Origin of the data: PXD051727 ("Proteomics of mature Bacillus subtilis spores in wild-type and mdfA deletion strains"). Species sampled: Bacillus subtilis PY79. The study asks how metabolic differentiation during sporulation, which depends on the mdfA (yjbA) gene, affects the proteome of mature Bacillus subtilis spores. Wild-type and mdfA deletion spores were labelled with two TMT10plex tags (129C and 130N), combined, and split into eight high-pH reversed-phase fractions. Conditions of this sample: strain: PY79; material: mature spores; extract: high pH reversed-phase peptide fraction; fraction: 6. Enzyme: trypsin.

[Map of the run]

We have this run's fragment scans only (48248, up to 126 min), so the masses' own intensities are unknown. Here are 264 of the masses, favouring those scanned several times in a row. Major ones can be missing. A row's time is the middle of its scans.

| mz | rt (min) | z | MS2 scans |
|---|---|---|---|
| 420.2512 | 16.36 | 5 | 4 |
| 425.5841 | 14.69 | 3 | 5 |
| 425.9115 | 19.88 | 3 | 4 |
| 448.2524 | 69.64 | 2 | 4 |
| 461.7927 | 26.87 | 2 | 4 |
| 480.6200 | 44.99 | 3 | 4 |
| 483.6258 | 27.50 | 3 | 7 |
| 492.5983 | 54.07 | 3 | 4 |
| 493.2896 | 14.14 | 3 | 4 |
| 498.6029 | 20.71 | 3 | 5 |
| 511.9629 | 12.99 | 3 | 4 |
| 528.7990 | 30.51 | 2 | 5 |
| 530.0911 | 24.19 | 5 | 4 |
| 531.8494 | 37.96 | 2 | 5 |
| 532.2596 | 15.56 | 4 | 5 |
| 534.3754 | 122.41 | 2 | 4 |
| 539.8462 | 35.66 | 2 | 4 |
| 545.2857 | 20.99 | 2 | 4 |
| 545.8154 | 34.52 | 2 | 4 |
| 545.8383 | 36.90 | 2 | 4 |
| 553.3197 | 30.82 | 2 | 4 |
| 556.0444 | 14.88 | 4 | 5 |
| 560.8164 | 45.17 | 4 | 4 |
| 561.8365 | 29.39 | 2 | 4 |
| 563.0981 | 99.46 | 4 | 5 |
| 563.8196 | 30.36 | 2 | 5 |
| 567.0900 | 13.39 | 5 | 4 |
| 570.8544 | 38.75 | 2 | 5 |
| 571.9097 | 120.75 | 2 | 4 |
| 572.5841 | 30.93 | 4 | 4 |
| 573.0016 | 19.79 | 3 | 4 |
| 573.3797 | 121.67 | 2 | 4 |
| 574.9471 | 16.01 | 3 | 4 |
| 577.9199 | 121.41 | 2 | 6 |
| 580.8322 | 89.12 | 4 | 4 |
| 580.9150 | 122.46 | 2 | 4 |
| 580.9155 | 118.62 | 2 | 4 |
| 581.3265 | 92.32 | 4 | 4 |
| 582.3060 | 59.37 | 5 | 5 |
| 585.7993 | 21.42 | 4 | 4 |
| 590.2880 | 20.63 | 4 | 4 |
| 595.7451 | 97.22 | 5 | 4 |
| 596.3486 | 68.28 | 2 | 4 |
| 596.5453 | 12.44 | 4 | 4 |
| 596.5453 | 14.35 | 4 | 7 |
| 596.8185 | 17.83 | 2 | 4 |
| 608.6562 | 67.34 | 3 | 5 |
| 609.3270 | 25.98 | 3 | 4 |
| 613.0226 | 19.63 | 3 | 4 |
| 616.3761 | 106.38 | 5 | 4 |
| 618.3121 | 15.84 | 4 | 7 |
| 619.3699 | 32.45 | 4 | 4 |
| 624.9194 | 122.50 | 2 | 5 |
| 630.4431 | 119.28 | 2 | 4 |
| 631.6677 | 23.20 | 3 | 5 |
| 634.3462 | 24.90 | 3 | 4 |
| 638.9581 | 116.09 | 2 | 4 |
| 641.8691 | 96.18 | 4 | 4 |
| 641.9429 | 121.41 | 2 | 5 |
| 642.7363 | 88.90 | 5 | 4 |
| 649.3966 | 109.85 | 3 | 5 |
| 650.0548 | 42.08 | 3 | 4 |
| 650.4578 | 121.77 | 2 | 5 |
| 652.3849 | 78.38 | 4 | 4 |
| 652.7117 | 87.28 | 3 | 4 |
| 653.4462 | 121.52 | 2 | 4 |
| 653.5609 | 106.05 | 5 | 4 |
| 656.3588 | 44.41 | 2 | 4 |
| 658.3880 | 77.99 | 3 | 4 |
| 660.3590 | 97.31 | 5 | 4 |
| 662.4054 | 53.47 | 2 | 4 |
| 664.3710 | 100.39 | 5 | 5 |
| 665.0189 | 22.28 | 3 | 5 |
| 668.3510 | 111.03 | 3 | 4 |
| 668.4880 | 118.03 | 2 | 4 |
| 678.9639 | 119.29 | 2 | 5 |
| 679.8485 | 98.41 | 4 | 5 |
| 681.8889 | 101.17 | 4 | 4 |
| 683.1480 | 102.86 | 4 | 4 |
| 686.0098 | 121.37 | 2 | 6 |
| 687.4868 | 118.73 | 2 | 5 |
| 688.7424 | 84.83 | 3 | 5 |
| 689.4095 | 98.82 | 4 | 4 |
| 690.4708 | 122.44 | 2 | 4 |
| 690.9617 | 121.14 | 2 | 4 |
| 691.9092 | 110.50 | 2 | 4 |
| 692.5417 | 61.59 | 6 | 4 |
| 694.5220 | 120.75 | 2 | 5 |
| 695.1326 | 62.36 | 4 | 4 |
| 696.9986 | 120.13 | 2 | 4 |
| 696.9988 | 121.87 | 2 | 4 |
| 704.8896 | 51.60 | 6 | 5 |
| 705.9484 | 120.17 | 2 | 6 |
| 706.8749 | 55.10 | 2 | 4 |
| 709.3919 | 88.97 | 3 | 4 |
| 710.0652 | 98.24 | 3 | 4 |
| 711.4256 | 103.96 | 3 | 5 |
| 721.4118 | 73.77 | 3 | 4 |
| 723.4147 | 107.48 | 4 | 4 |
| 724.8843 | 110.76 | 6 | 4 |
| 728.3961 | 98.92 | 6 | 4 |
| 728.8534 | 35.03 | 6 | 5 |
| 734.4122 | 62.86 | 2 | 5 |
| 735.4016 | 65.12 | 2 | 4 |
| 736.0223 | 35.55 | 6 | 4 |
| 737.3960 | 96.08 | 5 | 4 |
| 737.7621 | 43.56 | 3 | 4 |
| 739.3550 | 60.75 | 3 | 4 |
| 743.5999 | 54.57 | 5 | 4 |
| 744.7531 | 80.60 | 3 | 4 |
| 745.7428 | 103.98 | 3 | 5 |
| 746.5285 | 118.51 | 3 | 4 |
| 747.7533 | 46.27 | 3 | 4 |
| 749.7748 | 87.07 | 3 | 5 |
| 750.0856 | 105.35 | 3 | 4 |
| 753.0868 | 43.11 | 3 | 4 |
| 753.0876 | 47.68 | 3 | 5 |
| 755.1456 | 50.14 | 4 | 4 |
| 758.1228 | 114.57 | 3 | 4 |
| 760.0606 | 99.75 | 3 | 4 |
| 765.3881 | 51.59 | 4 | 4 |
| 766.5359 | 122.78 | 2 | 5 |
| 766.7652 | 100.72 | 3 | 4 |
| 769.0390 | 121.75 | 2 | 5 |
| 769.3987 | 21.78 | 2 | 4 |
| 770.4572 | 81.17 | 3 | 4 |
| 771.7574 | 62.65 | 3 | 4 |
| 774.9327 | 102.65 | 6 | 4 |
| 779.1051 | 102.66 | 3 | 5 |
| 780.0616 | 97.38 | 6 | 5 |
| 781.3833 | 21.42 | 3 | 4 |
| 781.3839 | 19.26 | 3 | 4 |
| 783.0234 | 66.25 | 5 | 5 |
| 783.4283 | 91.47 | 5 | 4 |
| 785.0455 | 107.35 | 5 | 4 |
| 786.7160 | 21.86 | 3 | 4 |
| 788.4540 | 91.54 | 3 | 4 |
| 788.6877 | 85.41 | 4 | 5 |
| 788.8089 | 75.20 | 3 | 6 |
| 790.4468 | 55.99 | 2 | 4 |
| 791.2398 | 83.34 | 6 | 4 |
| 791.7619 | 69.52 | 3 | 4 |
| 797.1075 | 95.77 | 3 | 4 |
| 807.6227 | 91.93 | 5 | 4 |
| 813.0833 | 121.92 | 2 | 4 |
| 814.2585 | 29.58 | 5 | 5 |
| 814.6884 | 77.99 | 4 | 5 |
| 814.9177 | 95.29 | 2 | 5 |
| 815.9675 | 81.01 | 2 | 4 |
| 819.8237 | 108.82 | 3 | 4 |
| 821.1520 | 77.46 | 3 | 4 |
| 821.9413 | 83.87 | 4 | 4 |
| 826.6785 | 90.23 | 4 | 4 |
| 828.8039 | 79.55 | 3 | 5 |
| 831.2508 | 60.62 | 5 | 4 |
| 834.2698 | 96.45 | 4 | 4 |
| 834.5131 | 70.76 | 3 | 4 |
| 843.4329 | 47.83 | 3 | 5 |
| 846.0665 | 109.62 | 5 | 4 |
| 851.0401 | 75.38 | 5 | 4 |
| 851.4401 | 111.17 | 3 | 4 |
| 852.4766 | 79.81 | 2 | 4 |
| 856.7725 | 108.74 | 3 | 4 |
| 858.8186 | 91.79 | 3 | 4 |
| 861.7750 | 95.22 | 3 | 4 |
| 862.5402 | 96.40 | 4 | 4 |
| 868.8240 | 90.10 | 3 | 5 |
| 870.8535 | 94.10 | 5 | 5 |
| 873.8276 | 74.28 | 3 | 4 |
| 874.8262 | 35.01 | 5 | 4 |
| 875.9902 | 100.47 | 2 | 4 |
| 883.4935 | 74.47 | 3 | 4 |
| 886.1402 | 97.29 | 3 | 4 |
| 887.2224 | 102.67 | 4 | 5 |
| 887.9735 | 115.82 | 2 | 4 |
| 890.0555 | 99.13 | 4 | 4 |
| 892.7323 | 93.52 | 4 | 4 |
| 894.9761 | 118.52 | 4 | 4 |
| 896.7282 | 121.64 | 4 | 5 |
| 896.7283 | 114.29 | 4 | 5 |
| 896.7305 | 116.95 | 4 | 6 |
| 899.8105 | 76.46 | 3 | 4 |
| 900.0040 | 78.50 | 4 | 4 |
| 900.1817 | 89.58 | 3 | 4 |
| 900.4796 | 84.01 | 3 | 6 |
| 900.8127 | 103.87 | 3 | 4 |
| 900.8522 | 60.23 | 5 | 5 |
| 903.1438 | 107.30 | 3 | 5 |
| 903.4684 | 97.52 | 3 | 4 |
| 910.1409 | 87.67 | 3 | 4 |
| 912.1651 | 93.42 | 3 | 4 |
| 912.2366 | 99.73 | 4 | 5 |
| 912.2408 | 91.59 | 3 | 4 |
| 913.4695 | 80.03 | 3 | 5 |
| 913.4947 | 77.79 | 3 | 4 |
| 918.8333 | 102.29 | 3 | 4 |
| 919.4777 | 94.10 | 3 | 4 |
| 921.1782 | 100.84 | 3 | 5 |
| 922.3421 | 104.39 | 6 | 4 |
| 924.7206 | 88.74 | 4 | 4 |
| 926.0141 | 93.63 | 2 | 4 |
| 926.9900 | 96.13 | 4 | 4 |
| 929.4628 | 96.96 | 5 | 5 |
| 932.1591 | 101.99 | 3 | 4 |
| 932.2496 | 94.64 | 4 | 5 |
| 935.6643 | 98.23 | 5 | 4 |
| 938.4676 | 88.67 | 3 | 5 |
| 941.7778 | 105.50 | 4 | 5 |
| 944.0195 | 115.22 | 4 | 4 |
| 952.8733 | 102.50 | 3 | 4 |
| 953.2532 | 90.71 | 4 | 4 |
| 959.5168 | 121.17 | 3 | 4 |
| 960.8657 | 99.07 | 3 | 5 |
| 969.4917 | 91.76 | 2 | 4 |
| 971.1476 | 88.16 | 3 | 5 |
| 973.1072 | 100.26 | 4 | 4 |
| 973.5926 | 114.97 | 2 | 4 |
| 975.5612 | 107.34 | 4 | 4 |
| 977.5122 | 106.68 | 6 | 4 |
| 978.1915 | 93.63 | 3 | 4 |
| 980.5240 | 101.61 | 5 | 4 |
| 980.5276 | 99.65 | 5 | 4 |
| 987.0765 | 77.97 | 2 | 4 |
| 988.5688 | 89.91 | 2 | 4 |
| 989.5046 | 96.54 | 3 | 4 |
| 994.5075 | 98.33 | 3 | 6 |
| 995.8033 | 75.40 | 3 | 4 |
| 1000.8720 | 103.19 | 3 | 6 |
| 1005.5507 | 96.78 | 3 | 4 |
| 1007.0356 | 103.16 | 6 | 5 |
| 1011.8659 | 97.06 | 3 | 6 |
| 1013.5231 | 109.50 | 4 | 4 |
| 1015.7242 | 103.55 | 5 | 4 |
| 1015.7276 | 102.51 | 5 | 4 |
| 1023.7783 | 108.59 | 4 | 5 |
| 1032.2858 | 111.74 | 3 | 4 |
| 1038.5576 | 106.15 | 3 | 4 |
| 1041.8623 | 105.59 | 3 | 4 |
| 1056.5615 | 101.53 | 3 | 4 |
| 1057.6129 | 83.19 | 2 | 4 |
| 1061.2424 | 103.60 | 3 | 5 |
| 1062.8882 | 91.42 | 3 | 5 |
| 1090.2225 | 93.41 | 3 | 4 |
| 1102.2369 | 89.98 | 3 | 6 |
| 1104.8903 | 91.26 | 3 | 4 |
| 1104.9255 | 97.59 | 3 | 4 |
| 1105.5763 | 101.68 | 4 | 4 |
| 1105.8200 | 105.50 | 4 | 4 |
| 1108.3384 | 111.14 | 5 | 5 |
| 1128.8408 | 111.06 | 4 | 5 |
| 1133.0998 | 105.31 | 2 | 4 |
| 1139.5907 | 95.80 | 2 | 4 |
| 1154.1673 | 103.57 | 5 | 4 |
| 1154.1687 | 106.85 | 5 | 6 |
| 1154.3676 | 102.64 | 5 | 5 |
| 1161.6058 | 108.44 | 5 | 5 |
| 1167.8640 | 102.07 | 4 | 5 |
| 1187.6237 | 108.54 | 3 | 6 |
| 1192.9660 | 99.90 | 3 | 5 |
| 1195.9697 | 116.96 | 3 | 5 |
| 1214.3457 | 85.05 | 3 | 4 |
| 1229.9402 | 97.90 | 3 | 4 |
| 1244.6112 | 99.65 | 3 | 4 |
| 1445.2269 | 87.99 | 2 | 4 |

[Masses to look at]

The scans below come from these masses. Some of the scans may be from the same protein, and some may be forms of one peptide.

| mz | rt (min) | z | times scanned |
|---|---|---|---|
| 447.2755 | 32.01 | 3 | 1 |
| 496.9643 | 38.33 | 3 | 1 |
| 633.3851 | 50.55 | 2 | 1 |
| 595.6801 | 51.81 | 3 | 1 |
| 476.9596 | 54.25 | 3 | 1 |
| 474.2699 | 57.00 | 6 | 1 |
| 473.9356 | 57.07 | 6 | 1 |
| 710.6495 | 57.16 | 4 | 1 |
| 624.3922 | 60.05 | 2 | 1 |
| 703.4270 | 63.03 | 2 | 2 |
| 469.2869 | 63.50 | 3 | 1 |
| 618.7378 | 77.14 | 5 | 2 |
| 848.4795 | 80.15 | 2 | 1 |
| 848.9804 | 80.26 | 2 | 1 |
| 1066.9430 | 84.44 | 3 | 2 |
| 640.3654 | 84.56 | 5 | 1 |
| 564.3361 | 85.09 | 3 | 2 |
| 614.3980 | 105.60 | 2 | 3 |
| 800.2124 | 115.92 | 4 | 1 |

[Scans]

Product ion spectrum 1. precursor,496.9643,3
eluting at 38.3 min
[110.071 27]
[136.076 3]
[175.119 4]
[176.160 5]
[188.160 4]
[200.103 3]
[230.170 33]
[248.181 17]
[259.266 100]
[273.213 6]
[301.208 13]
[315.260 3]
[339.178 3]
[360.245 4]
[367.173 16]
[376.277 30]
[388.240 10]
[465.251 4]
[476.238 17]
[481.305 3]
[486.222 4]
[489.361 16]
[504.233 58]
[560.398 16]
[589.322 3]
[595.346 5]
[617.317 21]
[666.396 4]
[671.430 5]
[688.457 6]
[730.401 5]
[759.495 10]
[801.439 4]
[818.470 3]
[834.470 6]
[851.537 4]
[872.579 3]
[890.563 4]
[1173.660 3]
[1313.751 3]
Peak identities: 110.071 (immonium H) | 200.103 (AQ internal) | 230.170 (tag ion) | 339.178 (a4) | 367.173 (b4) | 376.277 (y1) | 465.251 (b9^2) | 476.238 (a5) | 486.222 (b5-18) | 489.361 (y2) | 504.233 (b5) | 560.398 (y3) | 589.322 (a6) | 617.317 (b6) | 671.430 (y4-17) | 688.457 (y4) | 730.401 (b7) | 759.495 (y5) | 801.439 (b8) | 872.579 (y6)
Peptide call: HSAAHLLAQAIK[TMT6plex], secure
Source protein: Threonine--tRNA ligase 1 (thrS, P18255)

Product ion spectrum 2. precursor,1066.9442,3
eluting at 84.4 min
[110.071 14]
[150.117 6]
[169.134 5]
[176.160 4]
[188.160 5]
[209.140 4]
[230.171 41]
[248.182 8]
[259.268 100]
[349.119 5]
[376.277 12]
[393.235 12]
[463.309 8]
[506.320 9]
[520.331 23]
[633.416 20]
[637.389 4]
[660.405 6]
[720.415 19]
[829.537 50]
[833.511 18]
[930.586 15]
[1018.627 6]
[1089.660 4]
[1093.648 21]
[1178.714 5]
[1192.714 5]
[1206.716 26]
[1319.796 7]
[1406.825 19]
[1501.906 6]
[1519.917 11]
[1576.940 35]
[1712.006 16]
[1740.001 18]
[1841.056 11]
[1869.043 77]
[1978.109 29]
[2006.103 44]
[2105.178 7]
Peak identities: 110.071 (immonium H) | 230.171 (tag ion) | 376.277 (y1) | 393.235 (b1) | 463.309 (y2) | 506.320 (b2) | 520.331 (y3) | 633.416 (y4) | 660.405 (b7^2) | 720.415 (b4) | 829.537 (y6) | 930.586 (y7) | 1093.648 (y8) | 1178.714 (a6) | 1192.714 (y9) | 1206.716 (b6) | 1319.796 (b7) | 1406.825 (b8) | 1501.906 (b9-18) | 1519.917 (b9) | 1576.940 (b10) | 1712.006 (a11) | 1740.001 (b11) | 1841.056 (a12) | 1869.043 (b12) | 1978.109 (a13) | 2006.103 (b13) | 2105.178 (b14)
Peptide call: [TMT6plex]-YIVDK[TMT6plex]EISLGYEHVYTPVLGSK[TMT6plex] selected as M+1, secure
Source protein: Threonine--tRNA ligase 1 (thrS, P18255)

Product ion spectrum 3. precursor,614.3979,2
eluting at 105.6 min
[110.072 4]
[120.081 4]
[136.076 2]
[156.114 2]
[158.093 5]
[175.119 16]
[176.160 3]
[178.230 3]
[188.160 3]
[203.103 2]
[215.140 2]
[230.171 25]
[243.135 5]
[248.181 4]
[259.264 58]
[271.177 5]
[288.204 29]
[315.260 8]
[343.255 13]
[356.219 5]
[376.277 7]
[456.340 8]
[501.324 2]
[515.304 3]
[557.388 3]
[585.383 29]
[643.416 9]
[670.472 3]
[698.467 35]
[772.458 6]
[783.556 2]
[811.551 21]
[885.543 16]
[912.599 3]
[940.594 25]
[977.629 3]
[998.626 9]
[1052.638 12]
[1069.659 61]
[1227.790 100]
Peak identities: 158.093 (y1-17) | 175.119 (y1) | 215.140 (LE-28 internal) | 230.171 (tag ion) | 243.135 (LE internal) | 271.177 (y2-17) | 288.204 (y2) | 315.260 (a1) | 343.255 (b1) | 356.219 (LEL internal) | 456.340 (b2) | 557.388 (a3) | 585.383 (b3) | 643.416 (y5) | 670.472 (a4) | 698.467 (b4) | 772.458 (y6) | 783.556 (a5) | 811.551 (b5) | 885.543 (y7) | 912.599 (a6) | 940.594 (b6) | 1227.790 (p)
Peptide call: [TMT6plex]-LLELLELR, secure
Source protein: ATP phosphoribosyltransferase regulatory subunit (hisZ, O34459)

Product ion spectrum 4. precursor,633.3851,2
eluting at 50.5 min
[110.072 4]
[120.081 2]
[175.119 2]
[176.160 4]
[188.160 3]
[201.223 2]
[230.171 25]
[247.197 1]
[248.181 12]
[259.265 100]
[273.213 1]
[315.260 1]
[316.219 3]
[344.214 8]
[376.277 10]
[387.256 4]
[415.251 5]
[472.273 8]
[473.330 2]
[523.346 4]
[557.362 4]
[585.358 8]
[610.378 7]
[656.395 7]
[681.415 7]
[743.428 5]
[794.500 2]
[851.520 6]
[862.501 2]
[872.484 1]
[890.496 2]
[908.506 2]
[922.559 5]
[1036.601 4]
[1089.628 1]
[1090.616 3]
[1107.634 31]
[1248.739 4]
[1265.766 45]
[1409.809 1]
Peak identities: 120.081 (immonium F) | 230.171 (tag ion) | 316.219 (a1) | 344.214 (b1) | 376.277 (y1) | 387.256 (a2) | 415.251 (b2) | 472.273 (b3) | 523.346 (y2) | 557.362 (a4) | 585.358 (b4) | 610.378 (y3) | 656.395 (b5) | 681.415 (y4) | 743.428 (b6) | 794.500 (y5) | 851.520 (y6) | 862.501 (a7) | 872.484 (b7-18) | 890.496 (b7) | 922.559 (y7) | 1265.766 (p)
Peptide call: [TMT6plex]-NAGLASFK[TMT6plex], secure
Source protein: ATP phosphoribosyltransferase regulatory subunit (hisZ, O34459)

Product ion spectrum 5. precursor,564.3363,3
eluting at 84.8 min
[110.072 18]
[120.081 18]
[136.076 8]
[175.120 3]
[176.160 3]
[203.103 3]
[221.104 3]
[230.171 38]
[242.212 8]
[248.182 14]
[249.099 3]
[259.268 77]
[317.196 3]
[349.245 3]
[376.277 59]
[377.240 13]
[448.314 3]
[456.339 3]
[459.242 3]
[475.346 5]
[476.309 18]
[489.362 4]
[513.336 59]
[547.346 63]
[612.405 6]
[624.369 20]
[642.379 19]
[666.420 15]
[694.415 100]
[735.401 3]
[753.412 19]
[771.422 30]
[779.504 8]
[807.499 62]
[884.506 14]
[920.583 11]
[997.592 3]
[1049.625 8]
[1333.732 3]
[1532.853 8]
Peak identities: 110.072 (immonium H) | 120.081 (immonium F) | 230.171 (tag ion) | 349.245 (a1) | 376.277 (y1) | 377.240 (b1) | 448.314 (a2) | 476.309 (b2) | 513.336 (y2) | 547.346 (b3) | 624.369 (y3-18) | 642.379 (y3) | 666.420 (a4) | 694.415 (b4) | 753.412 (y4-18) | 771.422 (y4) | 779.504 (a5) | 807.499 (b5) | 884.506 (y5) | 920.583 (b6) | 997.592 (y6) | 1049.625 (b7)
Peptide call: [TMT6plex]-FVAFLIEEHK[TMT6plex], secure
Source protein: Threonine--tRNA ligase 1 (thrS, P18255)

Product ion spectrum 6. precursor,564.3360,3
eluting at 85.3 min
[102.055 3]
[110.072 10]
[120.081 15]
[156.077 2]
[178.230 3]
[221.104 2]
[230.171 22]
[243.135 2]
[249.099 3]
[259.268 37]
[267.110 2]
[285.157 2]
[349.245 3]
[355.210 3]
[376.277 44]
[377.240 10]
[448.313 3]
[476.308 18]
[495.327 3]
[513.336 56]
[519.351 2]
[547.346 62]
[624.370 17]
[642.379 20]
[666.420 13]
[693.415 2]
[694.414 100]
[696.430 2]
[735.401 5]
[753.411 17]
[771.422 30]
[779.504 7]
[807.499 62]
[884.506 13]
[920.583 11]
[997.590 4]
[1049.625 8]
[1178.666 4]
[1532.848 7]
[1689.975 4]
Same precursor as scan 5. Shared peaks include scan 5's b6, b7, y1, y2, y3, y4, y5 and y6.
Peak identities: 102.055 (immonium E) | 110.072 (immonium H) | 120.081 (immonium F) | 230.171 (tag ion) | 243.135 (IE internal) | 249.099 (EH-18 internal) | 267.110 (EH internal) | 349.245 (a1) | 376.277 (y1) | 377.240 (b1) | 448.313 (a2) | 476.308 (b2) | 495.327 (y2-18) | 513.336 (y2) | 519.351 (a3) | 547.346 (b3) | 624.370 (y3-18) | 642.379 (y3) | 666.420 (a4) | 694.414 (b4) | 753.411 (y4-18) | 771.422 (y4) | 779.504 (a5) | 807.499 (b5) | 884.506 (y5) | 920.583 (b6) | 997.590 (y6) | 1049.625 (b7) | 1178.666 (b8)
Peptide call: [TMT6plex]-FVAFLIEEHK[TMT6plex], secure
Source protein: Threonine--tRNA ligase 1 (thrS, P18255)

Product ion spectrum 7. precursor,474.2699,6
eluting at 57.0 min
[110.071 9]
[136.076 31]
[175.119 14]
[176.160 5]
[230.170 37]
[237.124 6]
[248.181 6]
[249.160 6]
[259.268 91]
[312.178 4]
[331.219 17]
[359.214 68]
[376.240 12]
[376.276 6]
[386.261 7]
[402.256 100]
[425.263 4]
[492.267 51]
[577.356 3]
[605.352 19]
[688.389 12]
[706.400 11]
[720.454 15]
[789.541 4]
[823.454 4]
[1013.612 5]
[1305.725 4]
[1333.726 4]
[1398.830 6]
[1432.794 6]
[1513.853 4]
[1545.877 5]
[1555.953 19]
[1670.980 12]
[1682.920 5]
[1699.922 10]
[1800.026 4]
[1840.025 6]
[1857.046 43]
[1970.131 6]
Peak identities: 110.071 (immonium H) | 136.076 (immonium Y) | 175.119 (y1) | 230.170 (tag ion) | 312.178 (y2) | 425.263 (y3) | 492.267 (b2) | 577.356 (a3) | 605.352 (b3) | 688.389 (b4-18) | 706.400 (b4) | 720.454 (y6) | 1013.612 (y8) | 1555.953 (y11) | 1670.980 (y12) | 1800.026 (y13) | 1840.025 (y14-17) | 1857.046 (y14) | 1970.131 (y15)
Peptide call: [TMT6plex]-FDLTYIGEDGK[TMT6plex]QHRPVVIHR selected as M+2, secure
Source protein: Threonine--tRNA ligase 1 (thrS, P18255)

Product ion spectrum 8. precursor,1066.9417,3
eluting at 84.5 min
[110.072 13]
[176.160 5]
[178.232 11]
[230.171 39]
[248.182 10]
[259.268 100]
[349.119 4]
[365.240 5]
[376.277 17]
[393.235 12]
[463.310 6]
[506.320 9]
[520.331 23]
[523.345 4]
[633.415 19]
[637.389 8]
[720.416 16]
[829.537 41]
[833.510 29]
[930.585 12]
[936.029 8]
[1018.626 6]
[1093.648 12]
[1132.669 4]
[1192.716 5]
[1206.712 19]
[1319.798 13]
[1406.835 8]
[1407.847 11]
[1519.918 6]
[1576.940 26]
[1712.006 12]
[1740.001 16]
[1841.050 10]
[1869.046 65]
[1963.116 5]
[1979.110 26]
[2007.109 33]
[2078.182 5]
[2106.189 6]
Peak identities: 110.072 (immonium H) | 230.171 (tag ion) | 365.240 (a1) | 376.277 (y1) | 393.235 (b1) | 463.310 (y2) | 506.320 (b2) | 520.331 (y3) | 633.415 (y4) | 720.416 (b4) | 829.537 (y6) | 930.585 (y7) | 1093.648 (y8) | 1192.716 (y9) | 1206.712 (b6) | 1319.798 (b7) | 1406.835 (b8) | 1407.847 (b8 M+1) | 1519.918 (b9) | 1576.940 (b10) | 1712.006 (a11) | 1740.001 (b11) | 1841.050 (a12) | 1869.046 (b12)
Peptide call: [TMT6plex]-YIVDK[TMT6plex]EISLGYEHVYTPVLGSK[TMT6plex] selected as M+1, secure
Source protein: Threonine--tRNA ligase 1 (thrS, P18255)

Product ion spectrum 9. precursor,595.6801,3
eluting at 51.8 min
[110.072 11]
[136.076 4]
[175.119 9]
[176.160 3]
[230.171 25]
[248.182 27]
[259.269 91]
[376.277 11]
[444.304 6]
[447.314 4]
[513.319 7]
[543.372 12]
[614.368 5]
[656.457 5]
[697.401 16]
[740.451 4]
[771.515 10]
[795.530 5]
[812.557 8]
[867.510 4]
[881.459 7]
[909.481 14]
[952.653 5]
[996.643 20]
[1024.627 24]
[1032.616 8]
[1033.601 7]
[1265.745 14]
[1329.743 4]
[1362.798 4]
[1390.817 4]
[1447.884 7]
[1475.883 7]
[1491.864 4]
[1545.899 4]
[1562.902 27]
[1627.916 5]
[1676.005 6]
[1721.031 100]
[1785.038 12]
Peak identities: 175.119 (y1) | 230.171 (tag ion) | 444.304 (b2) | 513.319 (y5) | 543.372 (b3) | 614.368 (y6) | 656.457 (b4) | 697.401 (y7-64) | 795.530 (b5-17) | 812.557 (b5) | 909.481 (y9-64) | 1265.745 (b10-64) | 1329.743 (b10) | 1362.798 (b11-64) | 1390.817 (y13-64) | 1475.883 (b12-64) | 1785.038 (p)
Peptide call: [TMT6plex]-TLVLRPDM[Oxidation]TGPIAR, secure
Source protein: ATP phosphoribosyltransferase regulatory subunit (hisZ, O34459)

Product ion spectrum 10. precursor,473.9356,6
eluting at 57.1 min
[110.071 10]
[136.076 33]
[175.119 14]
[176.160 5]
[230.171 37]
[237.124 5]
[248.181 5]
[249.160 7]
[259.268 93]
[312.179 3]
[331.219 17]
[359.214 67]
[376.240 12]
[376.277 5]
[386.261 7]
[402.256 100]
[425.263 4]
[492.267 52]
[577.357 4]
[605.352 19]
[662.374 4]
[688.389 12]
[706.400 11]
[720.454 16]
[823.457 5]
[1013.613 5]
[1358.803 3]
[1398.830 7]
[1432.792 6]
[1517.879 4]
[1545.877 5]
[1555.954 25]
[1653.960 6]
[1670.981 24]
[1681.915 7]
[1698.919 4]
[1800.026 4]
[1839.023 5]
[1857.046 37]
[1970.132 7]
Peak identities: 110.071 (immonium H) | 136.076 (immonium Y) | 175.119 (y1) | 230.171 (tag ion) | 312.179 (y2) | 425.263 (y3) | 492.267 (b2) | 577.357 (a3) | 605.352 (b3) | 688.389 (b4-18) | 706.400 (b4) | 720.454 (y6) | 1013.613 (y8) | 1555.954 (y11) | 1653.960 (y12-17) | 1670.981 (y12) | 1800.026 (y13) | 1839.023 (y14-18) | 1857.046 (y14) | 1970.132 (y15)
Peptide call: [TMT6plex]-FDLTYIGEDGK[TMT6plex]QHRPVVIHR, secure
Source protein: Threonine--tRNA ligase 1 (thrS, P18255)

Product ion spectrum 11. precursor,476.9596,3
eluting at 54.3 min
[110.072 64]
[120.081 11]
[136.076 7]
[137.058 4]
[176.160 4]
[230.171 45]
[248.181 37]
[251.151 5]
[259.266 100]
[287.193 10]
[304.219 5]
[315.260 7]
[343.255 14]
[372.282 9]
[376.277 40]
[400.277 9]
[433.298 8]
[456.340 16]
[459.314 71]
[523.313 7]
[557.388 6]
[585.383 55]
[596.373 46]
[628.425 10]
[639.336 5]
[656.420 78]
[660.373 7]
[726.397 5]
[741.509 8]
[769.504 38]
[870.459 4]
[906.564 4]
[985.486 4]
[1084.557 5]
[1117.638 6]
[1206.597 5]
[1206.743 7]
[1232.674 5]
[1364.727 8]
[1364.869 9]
Peak identities: 110.072 (immonium H) | 230.171 (tag ion) | 251.151 (LH internal) | 315.260 (a1) | 343.255 (b1) | 376.277 (y1) | 456.340 (b2) | 459.314 (y2-64) | 523.313 (y2) | 557.388 (a3) | 585.383 (b3) | 596.373 (y3-64) | 628.425 (a4) | 656.420 (b4) | 660.373 (y3) | 741.509 (a5) | 769.504 (b5) | 906.564 (b6)
Peptide call: [TMT6plex]-LIEALHM[Oxidation]K[TMT6plex], secure
Source protein: ATP phosphoribosyltransferase regulatory subunit (hisZ, O34459)

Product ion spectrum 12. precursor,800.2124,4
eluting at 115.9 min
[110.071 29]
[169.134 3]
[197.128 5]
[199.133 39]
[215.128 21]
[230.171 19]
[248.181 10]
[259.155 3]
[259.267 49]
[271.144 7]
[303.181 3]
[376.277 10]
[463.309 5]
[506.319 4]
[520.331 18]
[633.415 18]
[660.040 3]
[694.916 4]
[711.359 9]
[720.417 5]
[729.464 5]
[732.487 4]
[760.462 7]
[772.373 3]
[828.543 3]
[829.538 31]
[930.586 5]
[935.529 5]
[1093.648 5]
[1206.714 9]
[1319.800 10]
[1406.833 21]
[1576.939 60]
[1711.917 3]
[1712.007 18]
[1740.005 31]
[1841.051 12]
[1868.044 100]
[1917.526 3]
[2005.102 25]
Peak identities: 110.071 (immonium H) | 169.134 (PV-28 internal) | 197.128 (PV internal) | 230.171 (tag ion) | 376.277 (y1) | 463.309 (y2) | 506.319 (b2) | 520.331 (y3) | 633.415 (y4) | 694.916 (b8-18^2) | 720.417 (b4) | 732.487 (y5) | 760.462 (b9^2) | 829.538 (y6) | 930.586 (y7) | 1093.648 (y8) | 1206.714 (b6) | 1319.800 (b7) | 1406.833 (b8) | 1576.939 (b10) | 1712.007 (a11) | 1740.005 (b11)
Peptide call: [TMT6plex]-YIVDK[TMT6plex]EISLGYEHVYTPVLGSK[TMT6plex], probable
Source protein: Threonine--tRNA ligase 1 (thrS, P18255)

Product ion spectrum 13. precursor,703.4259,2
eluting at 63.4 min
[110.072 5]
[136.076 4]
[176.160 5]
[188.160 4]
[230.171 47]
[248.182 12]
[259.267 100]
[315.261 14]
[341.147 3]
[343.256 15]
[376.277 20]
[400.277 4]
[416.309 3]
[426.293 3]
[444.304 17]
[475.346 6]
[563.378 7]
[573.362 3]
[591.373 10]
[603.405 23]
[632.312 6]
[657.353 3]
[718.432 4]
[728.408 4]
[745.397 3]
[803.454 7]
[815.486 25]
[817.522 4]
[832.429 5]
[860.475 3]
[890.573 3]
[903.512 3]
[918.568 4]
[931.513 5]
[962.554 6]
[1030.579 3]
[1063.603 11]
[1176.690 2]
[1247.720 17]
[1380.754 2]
Peak identities: 230.171 (tag ion) | 315.261 (a1) | 341.147 (PDGA internal) | 343.256 (b1) | 376.277 (y1) | 416.309 (a2) | 426.293 (b2-18) | 444.304 (b2) | 475.346 (y2) | 563.378 (a3) | 573.362 (b3-18) | 591.373 (b3) | 603.405 (y4) | 718.432 (y5) | 803.454 (b5) | 815.486 (y6) | 860.475 (b6) | 903.512 (a7) | 931.513 (b7) | 962.554 (y7) | 1030.579 (b8) | 1063.603 (y8)
Peptide call: [TMT6plex]-ITFPDGAVK[TMT6plex], secure
Source protein: Threonine--tRNA ligase 1 (thrS, P18255)

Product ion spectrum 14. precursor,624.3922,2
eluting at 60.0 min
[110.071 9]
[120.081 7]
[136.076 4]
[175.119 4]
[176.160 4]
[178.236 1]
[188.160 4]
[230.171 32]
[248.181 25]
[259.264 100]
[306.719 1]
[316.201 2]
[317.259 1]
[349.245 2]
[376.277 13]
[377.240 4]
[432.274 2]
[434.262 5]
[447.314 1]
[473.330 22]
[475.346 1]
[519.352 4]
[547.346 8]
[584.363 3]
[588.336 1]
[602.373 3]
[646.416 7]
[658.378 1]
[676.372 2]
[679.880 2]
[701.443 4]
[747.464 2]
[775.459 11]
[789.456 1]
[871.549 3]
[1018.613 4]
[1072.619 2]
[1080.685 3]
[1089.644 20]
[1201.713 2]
Peak identities: 120.081 (immonium F) | 230.171 (tag ion) | 349.245 (a1) | 376.277 (y1) | 377.240 (b1) | 434.262 (b2) | 473.330 (y2) | 519.352 (a3) | 547.346 (b3) | 584.363 (y3-18) | 602.373 (y3) | 646.416 (b4) | 701.443 (y4) | 747.464 (a5) | 775.459 (b5) | 871.549 (y6)
Peptide call: [TMT6plex]-FGIVEPK[TMT6plex], secure
Source protein: Glutamate-1-semialdehyde 2,1-aminomutase 2 (gsaB, P71084)

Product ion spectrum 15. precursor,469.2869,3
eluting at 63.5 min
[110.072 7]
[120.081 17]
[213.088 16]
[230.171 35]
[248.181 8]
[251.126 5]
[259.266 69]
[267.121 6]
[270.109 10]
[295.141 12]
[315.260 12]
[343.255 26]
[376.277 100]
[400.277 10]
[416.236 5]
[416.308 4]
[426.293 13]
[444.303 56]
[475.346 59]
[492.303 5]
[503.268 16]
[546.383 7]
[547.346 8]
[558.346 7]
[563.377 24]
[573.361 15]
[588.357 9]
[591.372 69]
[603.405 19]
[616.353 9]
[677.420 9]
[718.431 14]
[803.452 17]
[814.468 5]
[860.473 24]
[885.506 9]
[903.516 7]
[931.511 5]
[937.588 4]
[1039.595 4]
Same neutral mass as scan 13, at another charge and at about the same time. Shared peaks include scan 13's b3, b5, b6, b7, y1, y2, y4 and y5.
Peak identities: 120.081 (immonium F) | 213.088 (PD internal) | 230.171 (tag ion) | 270.109 (PDG internal) | 315.260 (a1) | 343.255 (b1) | 376.277 (y1) | 416.308 (a2) | 426.293 (b2-18) | 444.303 (b2) | 475.346 (y2) | 546.383 (y3) | 563.377 (a3) | 573.361 (b3-18) | 591.372 (b3) | 603.405 (y4) | 718.431 (y5) | 803.452 (b5) | 860.473 (b6) | 903.516 (a7) | 931.511 (b7)
Peptide call: [TMT6plex]-ITFPDGAVK[TMT6plex], secure
Source protein: Threonine--tRNA ligase 1 (thrS, P18255)

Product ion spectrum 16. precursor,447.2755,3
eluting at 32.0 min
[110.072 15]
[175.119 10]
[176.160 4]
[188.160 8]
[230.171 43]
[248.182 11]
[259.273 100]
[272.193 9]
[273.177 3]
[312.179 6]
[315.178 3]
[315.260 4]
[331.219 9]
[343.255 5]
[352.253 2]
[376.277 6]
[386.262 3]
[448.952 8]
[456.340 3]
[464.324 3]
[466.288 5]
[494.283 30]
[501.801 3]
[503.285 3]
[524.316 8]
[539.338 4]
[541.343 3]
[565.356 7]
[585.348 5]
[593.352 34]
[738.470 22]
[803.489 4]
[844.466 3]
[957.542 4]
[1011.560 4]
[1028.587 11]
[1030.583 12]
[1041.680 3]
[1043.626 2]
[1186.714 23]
Peak identities: nothing assigned
Peptide call: unknown

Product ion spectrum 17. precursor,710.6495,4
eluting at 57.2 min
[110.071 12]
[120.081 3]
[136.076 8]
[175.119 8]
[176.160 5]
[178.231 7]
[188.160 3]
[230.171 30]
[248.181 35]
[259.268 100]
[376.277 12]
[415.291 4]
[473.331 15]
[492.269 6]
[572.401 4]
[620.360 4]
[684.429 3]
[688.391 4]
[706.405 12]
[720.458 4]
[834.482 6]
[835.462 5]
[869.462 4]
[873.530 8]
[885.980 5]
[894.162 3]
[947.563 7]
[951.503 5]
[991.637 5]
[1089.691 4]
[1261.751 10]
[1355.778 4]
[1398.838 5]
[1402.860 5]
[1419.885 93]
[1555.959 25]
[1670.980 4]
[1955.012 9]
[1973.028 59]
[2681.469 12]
Peak identities: 110.071 (immonium H) | 120.081 (immonium F) | 136.076 (immonium Y) | 175.119 (y1) | 230.171 (tag ion) | 492.269 (b2) | 688.391 (b4-18) | 706.405 (b4) | 720.458 (y6) | 869.462 (b5) | 1555.959 (y11) | 1670.980 (y12)
Peptide call: [TMT6plex]-FDLTYIGEDGK[TMT6plex]QHRPVVIHR selected as M+1, probable
Source protein: Threonine--tRNA ligase 1 (thrS, P18255)

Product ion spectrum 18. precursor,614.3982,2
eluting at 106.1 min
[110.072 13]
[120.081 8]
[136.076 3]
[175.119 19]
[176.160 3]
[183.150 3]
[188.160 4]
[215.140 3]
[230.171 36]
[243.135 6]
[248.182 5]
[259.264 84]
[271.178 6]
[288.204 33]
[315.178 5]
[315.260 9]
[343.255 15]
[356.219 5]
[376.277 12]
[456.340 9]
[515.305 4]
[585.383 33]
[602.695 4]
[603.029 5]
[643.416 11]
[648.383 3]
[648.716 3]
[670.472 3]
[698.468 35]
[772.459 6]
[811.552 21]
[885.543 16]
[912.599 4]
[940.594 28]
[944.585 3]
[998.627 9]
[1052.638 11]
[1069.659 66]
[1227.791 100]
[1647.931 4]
The same precursor as scan 3. Shared peaks include that scan's b4, b5, b6, y1, y2, y5, y6 and y7.
Peak identities: 175.119 (y1) | 230.171 (tag ion) | 271.178 (y2-17) | 288.204 (y2) | 315.260 (a1) | 343.255 (b1) | 356.219 (LEL internal) | 456.340 (b2) | 585.383 (b3) | 643.416 (y5) | 670.472 (a4) | 698.468 (b4) | 772.459 (y6) | 811.552 (b5) | 885.543 (y7) | 912.599 (a6) | 940.594 (b6) | 1227.791 (p)
Peptide call: [TMT6plex]-LLELLELR, secure
Source protein: ATP phosphoribosyltransferase regulatory subunit (hisZ, O34459)

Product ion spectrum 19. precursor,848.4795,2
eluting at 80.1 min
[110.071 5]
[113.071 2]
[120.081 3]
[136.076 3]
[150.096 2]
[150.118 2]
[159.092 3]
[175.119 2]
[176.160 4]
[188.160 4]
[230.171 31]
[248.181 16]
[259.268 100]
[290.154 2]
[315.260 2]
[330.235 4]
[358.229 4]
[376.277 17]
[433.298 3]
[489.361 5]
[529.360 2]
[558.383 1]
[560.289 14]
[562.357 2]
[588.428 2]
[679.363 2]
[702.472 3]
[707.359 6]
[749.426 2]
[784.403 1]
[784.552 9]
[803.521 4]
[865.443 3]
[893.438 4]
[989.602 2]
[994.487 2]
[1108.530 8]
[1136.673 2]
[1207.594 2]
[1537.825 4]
Peak identities: 120.081 (immonium F) | 159.092 (immonium W) | 230.171 (tag ion) | 330.235 (a1) | 358.229 (b1) | 376.277 (y1) | 489.361 (y2) | 560.289 (b3) | 588.428 (y3) | 679.363 (a4) | 702.472 (y4) | 707.359 (b4) | 803.521 (y5) | 865.443 (a5) | 893.438 (b5) | 989.602 (y6) | 994.487 (b6) | 1108.530 (b7) | 1136.673 (y7) | 1207.594 (b8)
Peptide call: [TMT6plex]-QSDFWTNVLK[TMT6plex], secure
Source protein: Spore coat protein P (cotP, P96698)

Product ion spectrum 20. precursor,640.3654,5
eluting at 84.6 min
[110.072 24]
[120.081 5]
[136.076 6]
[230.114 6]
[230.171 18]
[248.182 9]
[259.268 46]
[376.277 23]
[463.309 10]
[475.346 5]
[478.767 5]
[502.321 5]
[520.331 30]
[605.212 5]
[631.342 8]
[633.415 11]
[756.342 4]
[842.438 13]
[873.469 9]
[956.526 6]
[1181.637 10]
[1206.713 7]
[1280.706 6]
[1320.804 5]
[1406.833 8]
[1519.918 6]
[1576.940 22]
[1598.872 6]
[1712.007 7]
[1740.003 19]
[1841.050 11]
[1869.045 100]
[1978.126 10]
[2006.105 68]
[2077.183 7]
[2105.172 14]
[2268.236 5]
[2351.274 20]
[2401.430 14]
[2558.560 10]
Same neutral mass as scan 12, in a different charge state, but 31 min earlier. Shared peaks include scan 12's b6, b8, b10, b11, y1, y2, y3 and y4.
Peak identities: 110.072 (immonium H) | 136.076 (immonium Y) | 230.171 (tag ion) | 376.277 (y1) | 463.309 (y2) | 502.321 (y3-18) | 520.331 (y3) | 633.415 (y4) | 1206.713 (b6) | 1406.833 (b8) | 1519.918 (b9) | 1576.940 (b10) | 1712.007 (a11) | 1740.003 (b11) | 1841.050 (a12) | 1869.045 (b12) | 2006.105 (b13) | 2077.183 (a14) | 2105.172 (b14) | 2268.236 (b15) | 2351.274 (b16-18)
Peptide call: [TMT6plex]-YIVDK[TMT6plex]EISLGYEHVYTPVLGSK[TMT6plex], secure
Source protein: Threonine--tRNA ligase 1 (thrS, P18255)

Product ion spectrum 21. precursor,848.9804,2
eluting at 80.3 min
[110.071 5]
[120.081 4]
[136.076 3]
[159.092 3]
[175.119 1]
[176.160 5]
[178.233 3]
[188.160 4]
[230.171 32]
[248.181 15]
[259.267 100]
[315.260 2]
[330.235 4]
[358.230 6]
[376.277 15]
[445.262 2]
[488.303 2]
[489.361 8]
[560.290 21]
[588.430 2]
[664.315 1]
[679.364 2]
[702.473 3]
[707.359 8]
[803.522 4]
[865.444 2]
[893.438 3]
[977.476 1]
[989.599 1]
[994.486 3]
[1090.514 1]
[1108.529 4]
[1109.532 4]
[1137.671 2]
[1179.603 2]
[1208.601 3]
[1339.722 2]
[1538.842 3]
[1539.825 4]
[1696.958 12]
Peak identities: 120.081 (immonium F) | 159.092 (immonium W) | 230.171 (tag ion) | 330.235 (a1) | 358.230 (b1) | 376.277 (y1) | 445.262 (b2) | 489.361 (y2) | 560.290 (b3) | 588.430 (y3) | 679.364 (a4) | 702.473 (y4) | 707.359 (b4) | 803.522 (y5) | 865.444 (a5) | 893.438 (b5) | 989.599 (y6) | 994.486 (b6) | 1090.514 (b7-18) | 1108.529 (b7) | 1109.532 (b7 M+1)
Peptide call: [TMT6plex]-QSDFWTNVLK[TMT6plex] selected as M+1, secure
Source protein: Spore coat protein P (cotP, P96698)

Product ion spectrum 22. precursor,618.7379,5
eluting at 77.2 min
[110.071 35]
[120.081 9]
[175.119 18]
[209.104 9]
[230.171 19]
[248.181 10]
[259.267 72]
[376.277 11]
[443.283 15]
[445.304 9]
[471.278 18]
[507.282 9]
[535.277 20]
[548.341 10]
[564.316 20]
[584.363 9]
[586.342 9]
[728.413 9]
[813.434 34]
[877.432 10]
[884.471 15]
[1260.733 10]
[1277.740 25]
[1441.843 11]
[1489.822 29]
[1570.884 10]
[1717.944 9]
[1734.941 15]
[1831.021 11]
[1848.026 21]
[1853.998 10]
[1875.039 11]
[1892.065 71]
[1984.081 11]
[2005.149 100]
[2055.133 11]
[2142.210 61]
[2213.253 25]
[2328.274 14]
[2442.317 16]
Peak identities: 110.071 (immonium H) | 120.081 (immonium F) | 175.119 (y1) | 209.104 (AH internal) | 230.171 (tag ion) | 471.278 (b3-64) | 507.282 (a3) | 535.277 (b3) | 564.316 (y4) | 584.363 (b4-64) | 813.434 (b6-64) | 877.432 (b6) | 884.471 (b7-64) | 1277.740 (y8) | 1489.822 (y10) | 1875.039 (y13-17) | 1892.065 (y13) | 2005.149 (y14) | 2142.210 (y15) | 2213.253 (y16) | 2328.274 (y17) | 2442.317 (y18)
Peptide call: [TMT6plex]-GM[Oxidation]TLNDAHIFVRPDQIK[TMT6plex]DEFIR, secure
Source protein: Threonine--tRNA ligase 1 (thrS, P18255)

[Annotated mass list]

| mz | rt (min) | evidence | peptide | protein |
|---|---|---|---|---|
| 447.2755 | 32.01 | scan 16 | unassigned | - |
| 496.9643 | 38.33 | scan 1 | HSAAHLLAQAIK[TMT6plex] | thrS |
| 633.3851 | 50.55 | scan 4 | [TMT6plex]-NAGLASFK[TMT6plex] | hisZ |
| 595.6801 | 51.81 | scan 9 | [TMT6plex]-TLVLRPDM[Oxidation]TGPIAR | hisZ |
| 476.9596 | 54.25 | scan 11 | [TMT6plex]-LIEALHM[Oxidation]K[TMT6plex] | hisZ |
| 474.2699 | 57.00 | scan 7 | [TMT6plex]-FDLTYIGEDGK[TMT6plex]QHRPVVIHR selected as M+2 | thrS |
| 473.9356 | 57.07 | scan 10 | [TMT6plex]-FDLTYIGEDGK[TMT6plex]QHRPVVIHR | thrS |
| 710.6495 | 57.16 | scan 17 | [TMT6plex]-FDLTYIGEDGK[TMT6plex]QHRPVVIHR selected as M+1 | thrS |
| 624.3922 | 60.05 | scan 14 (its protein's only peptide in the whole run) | [TMT6plex]-FGIVEPK[TMT6plex] | gsaB (rests on one peptide) |
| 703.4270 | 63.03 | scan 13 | [TMT6plex]-ITFPDGAVK[TMT6plex] | thrS |
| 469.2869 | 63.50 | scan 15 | [TMT6plex]-ITFPDGAVK[TMT6plex] | thrS |
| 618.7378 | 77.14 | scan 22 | [TMT6plex]-GM[Oxidation]TLNDAHIFVRPDQIK[TMT6plex]DEFIR | thrS |
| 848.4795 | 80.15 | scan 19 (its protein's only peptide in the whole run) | [TMT6plex]-QSDFWTNVLK[TMT6plex] | cotP (rests on one peptide) |
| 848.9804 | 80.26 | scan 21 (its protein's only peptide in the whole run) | [TMT6plex]-QSDFWTNVLK[TMT6plex] selected as M+1 | cotP (rests on one peptide) |
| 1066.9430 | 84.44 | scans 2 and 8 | [TMT6plex]-YIVDK[TMT6plex]EISLGYEHVYTPVLGSK[TMT6plex] selected as M+1 | thrS |
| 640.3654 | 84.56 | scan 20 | [TMT6plex]-YIVDK[TMT6plex]EISLGYEHVYTPVLGSK[TMT6plex] | thrS |
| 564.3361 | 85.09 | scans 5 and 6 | [TMT6plex]-FVAFLIEEHK[TMT6plex] | thrS |
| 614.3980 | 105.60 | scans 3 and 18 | [TMT6plex]-LLELLELR | hisZ |
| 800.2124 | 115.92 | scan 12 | [TMT6plex]-YIVDK[TMT6plex]EISLGYEHVYTPVLGSK[TMT6plex] | thrS |

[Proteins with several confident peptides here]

- Scans 1, 2, 5, 6, 7, 8, 10, 12, 13, 15, 17, 20 and 22: 6 peptides of Threonine--tRNA ligase 1 (thrS, P18255). These scans cover residues 7-15, 76-87, 283-304, 382-403, 501-520 and 529-538 of its 643 residues.
- Scans 3, 4, 9, 11 and 18: 4 peptides of ATP phosphoribosyltransferase regulatory subunit (hisZ, O34459). These scans cover residues 72-85, 149-156, 211-218 and 317-324 of its 391 residues.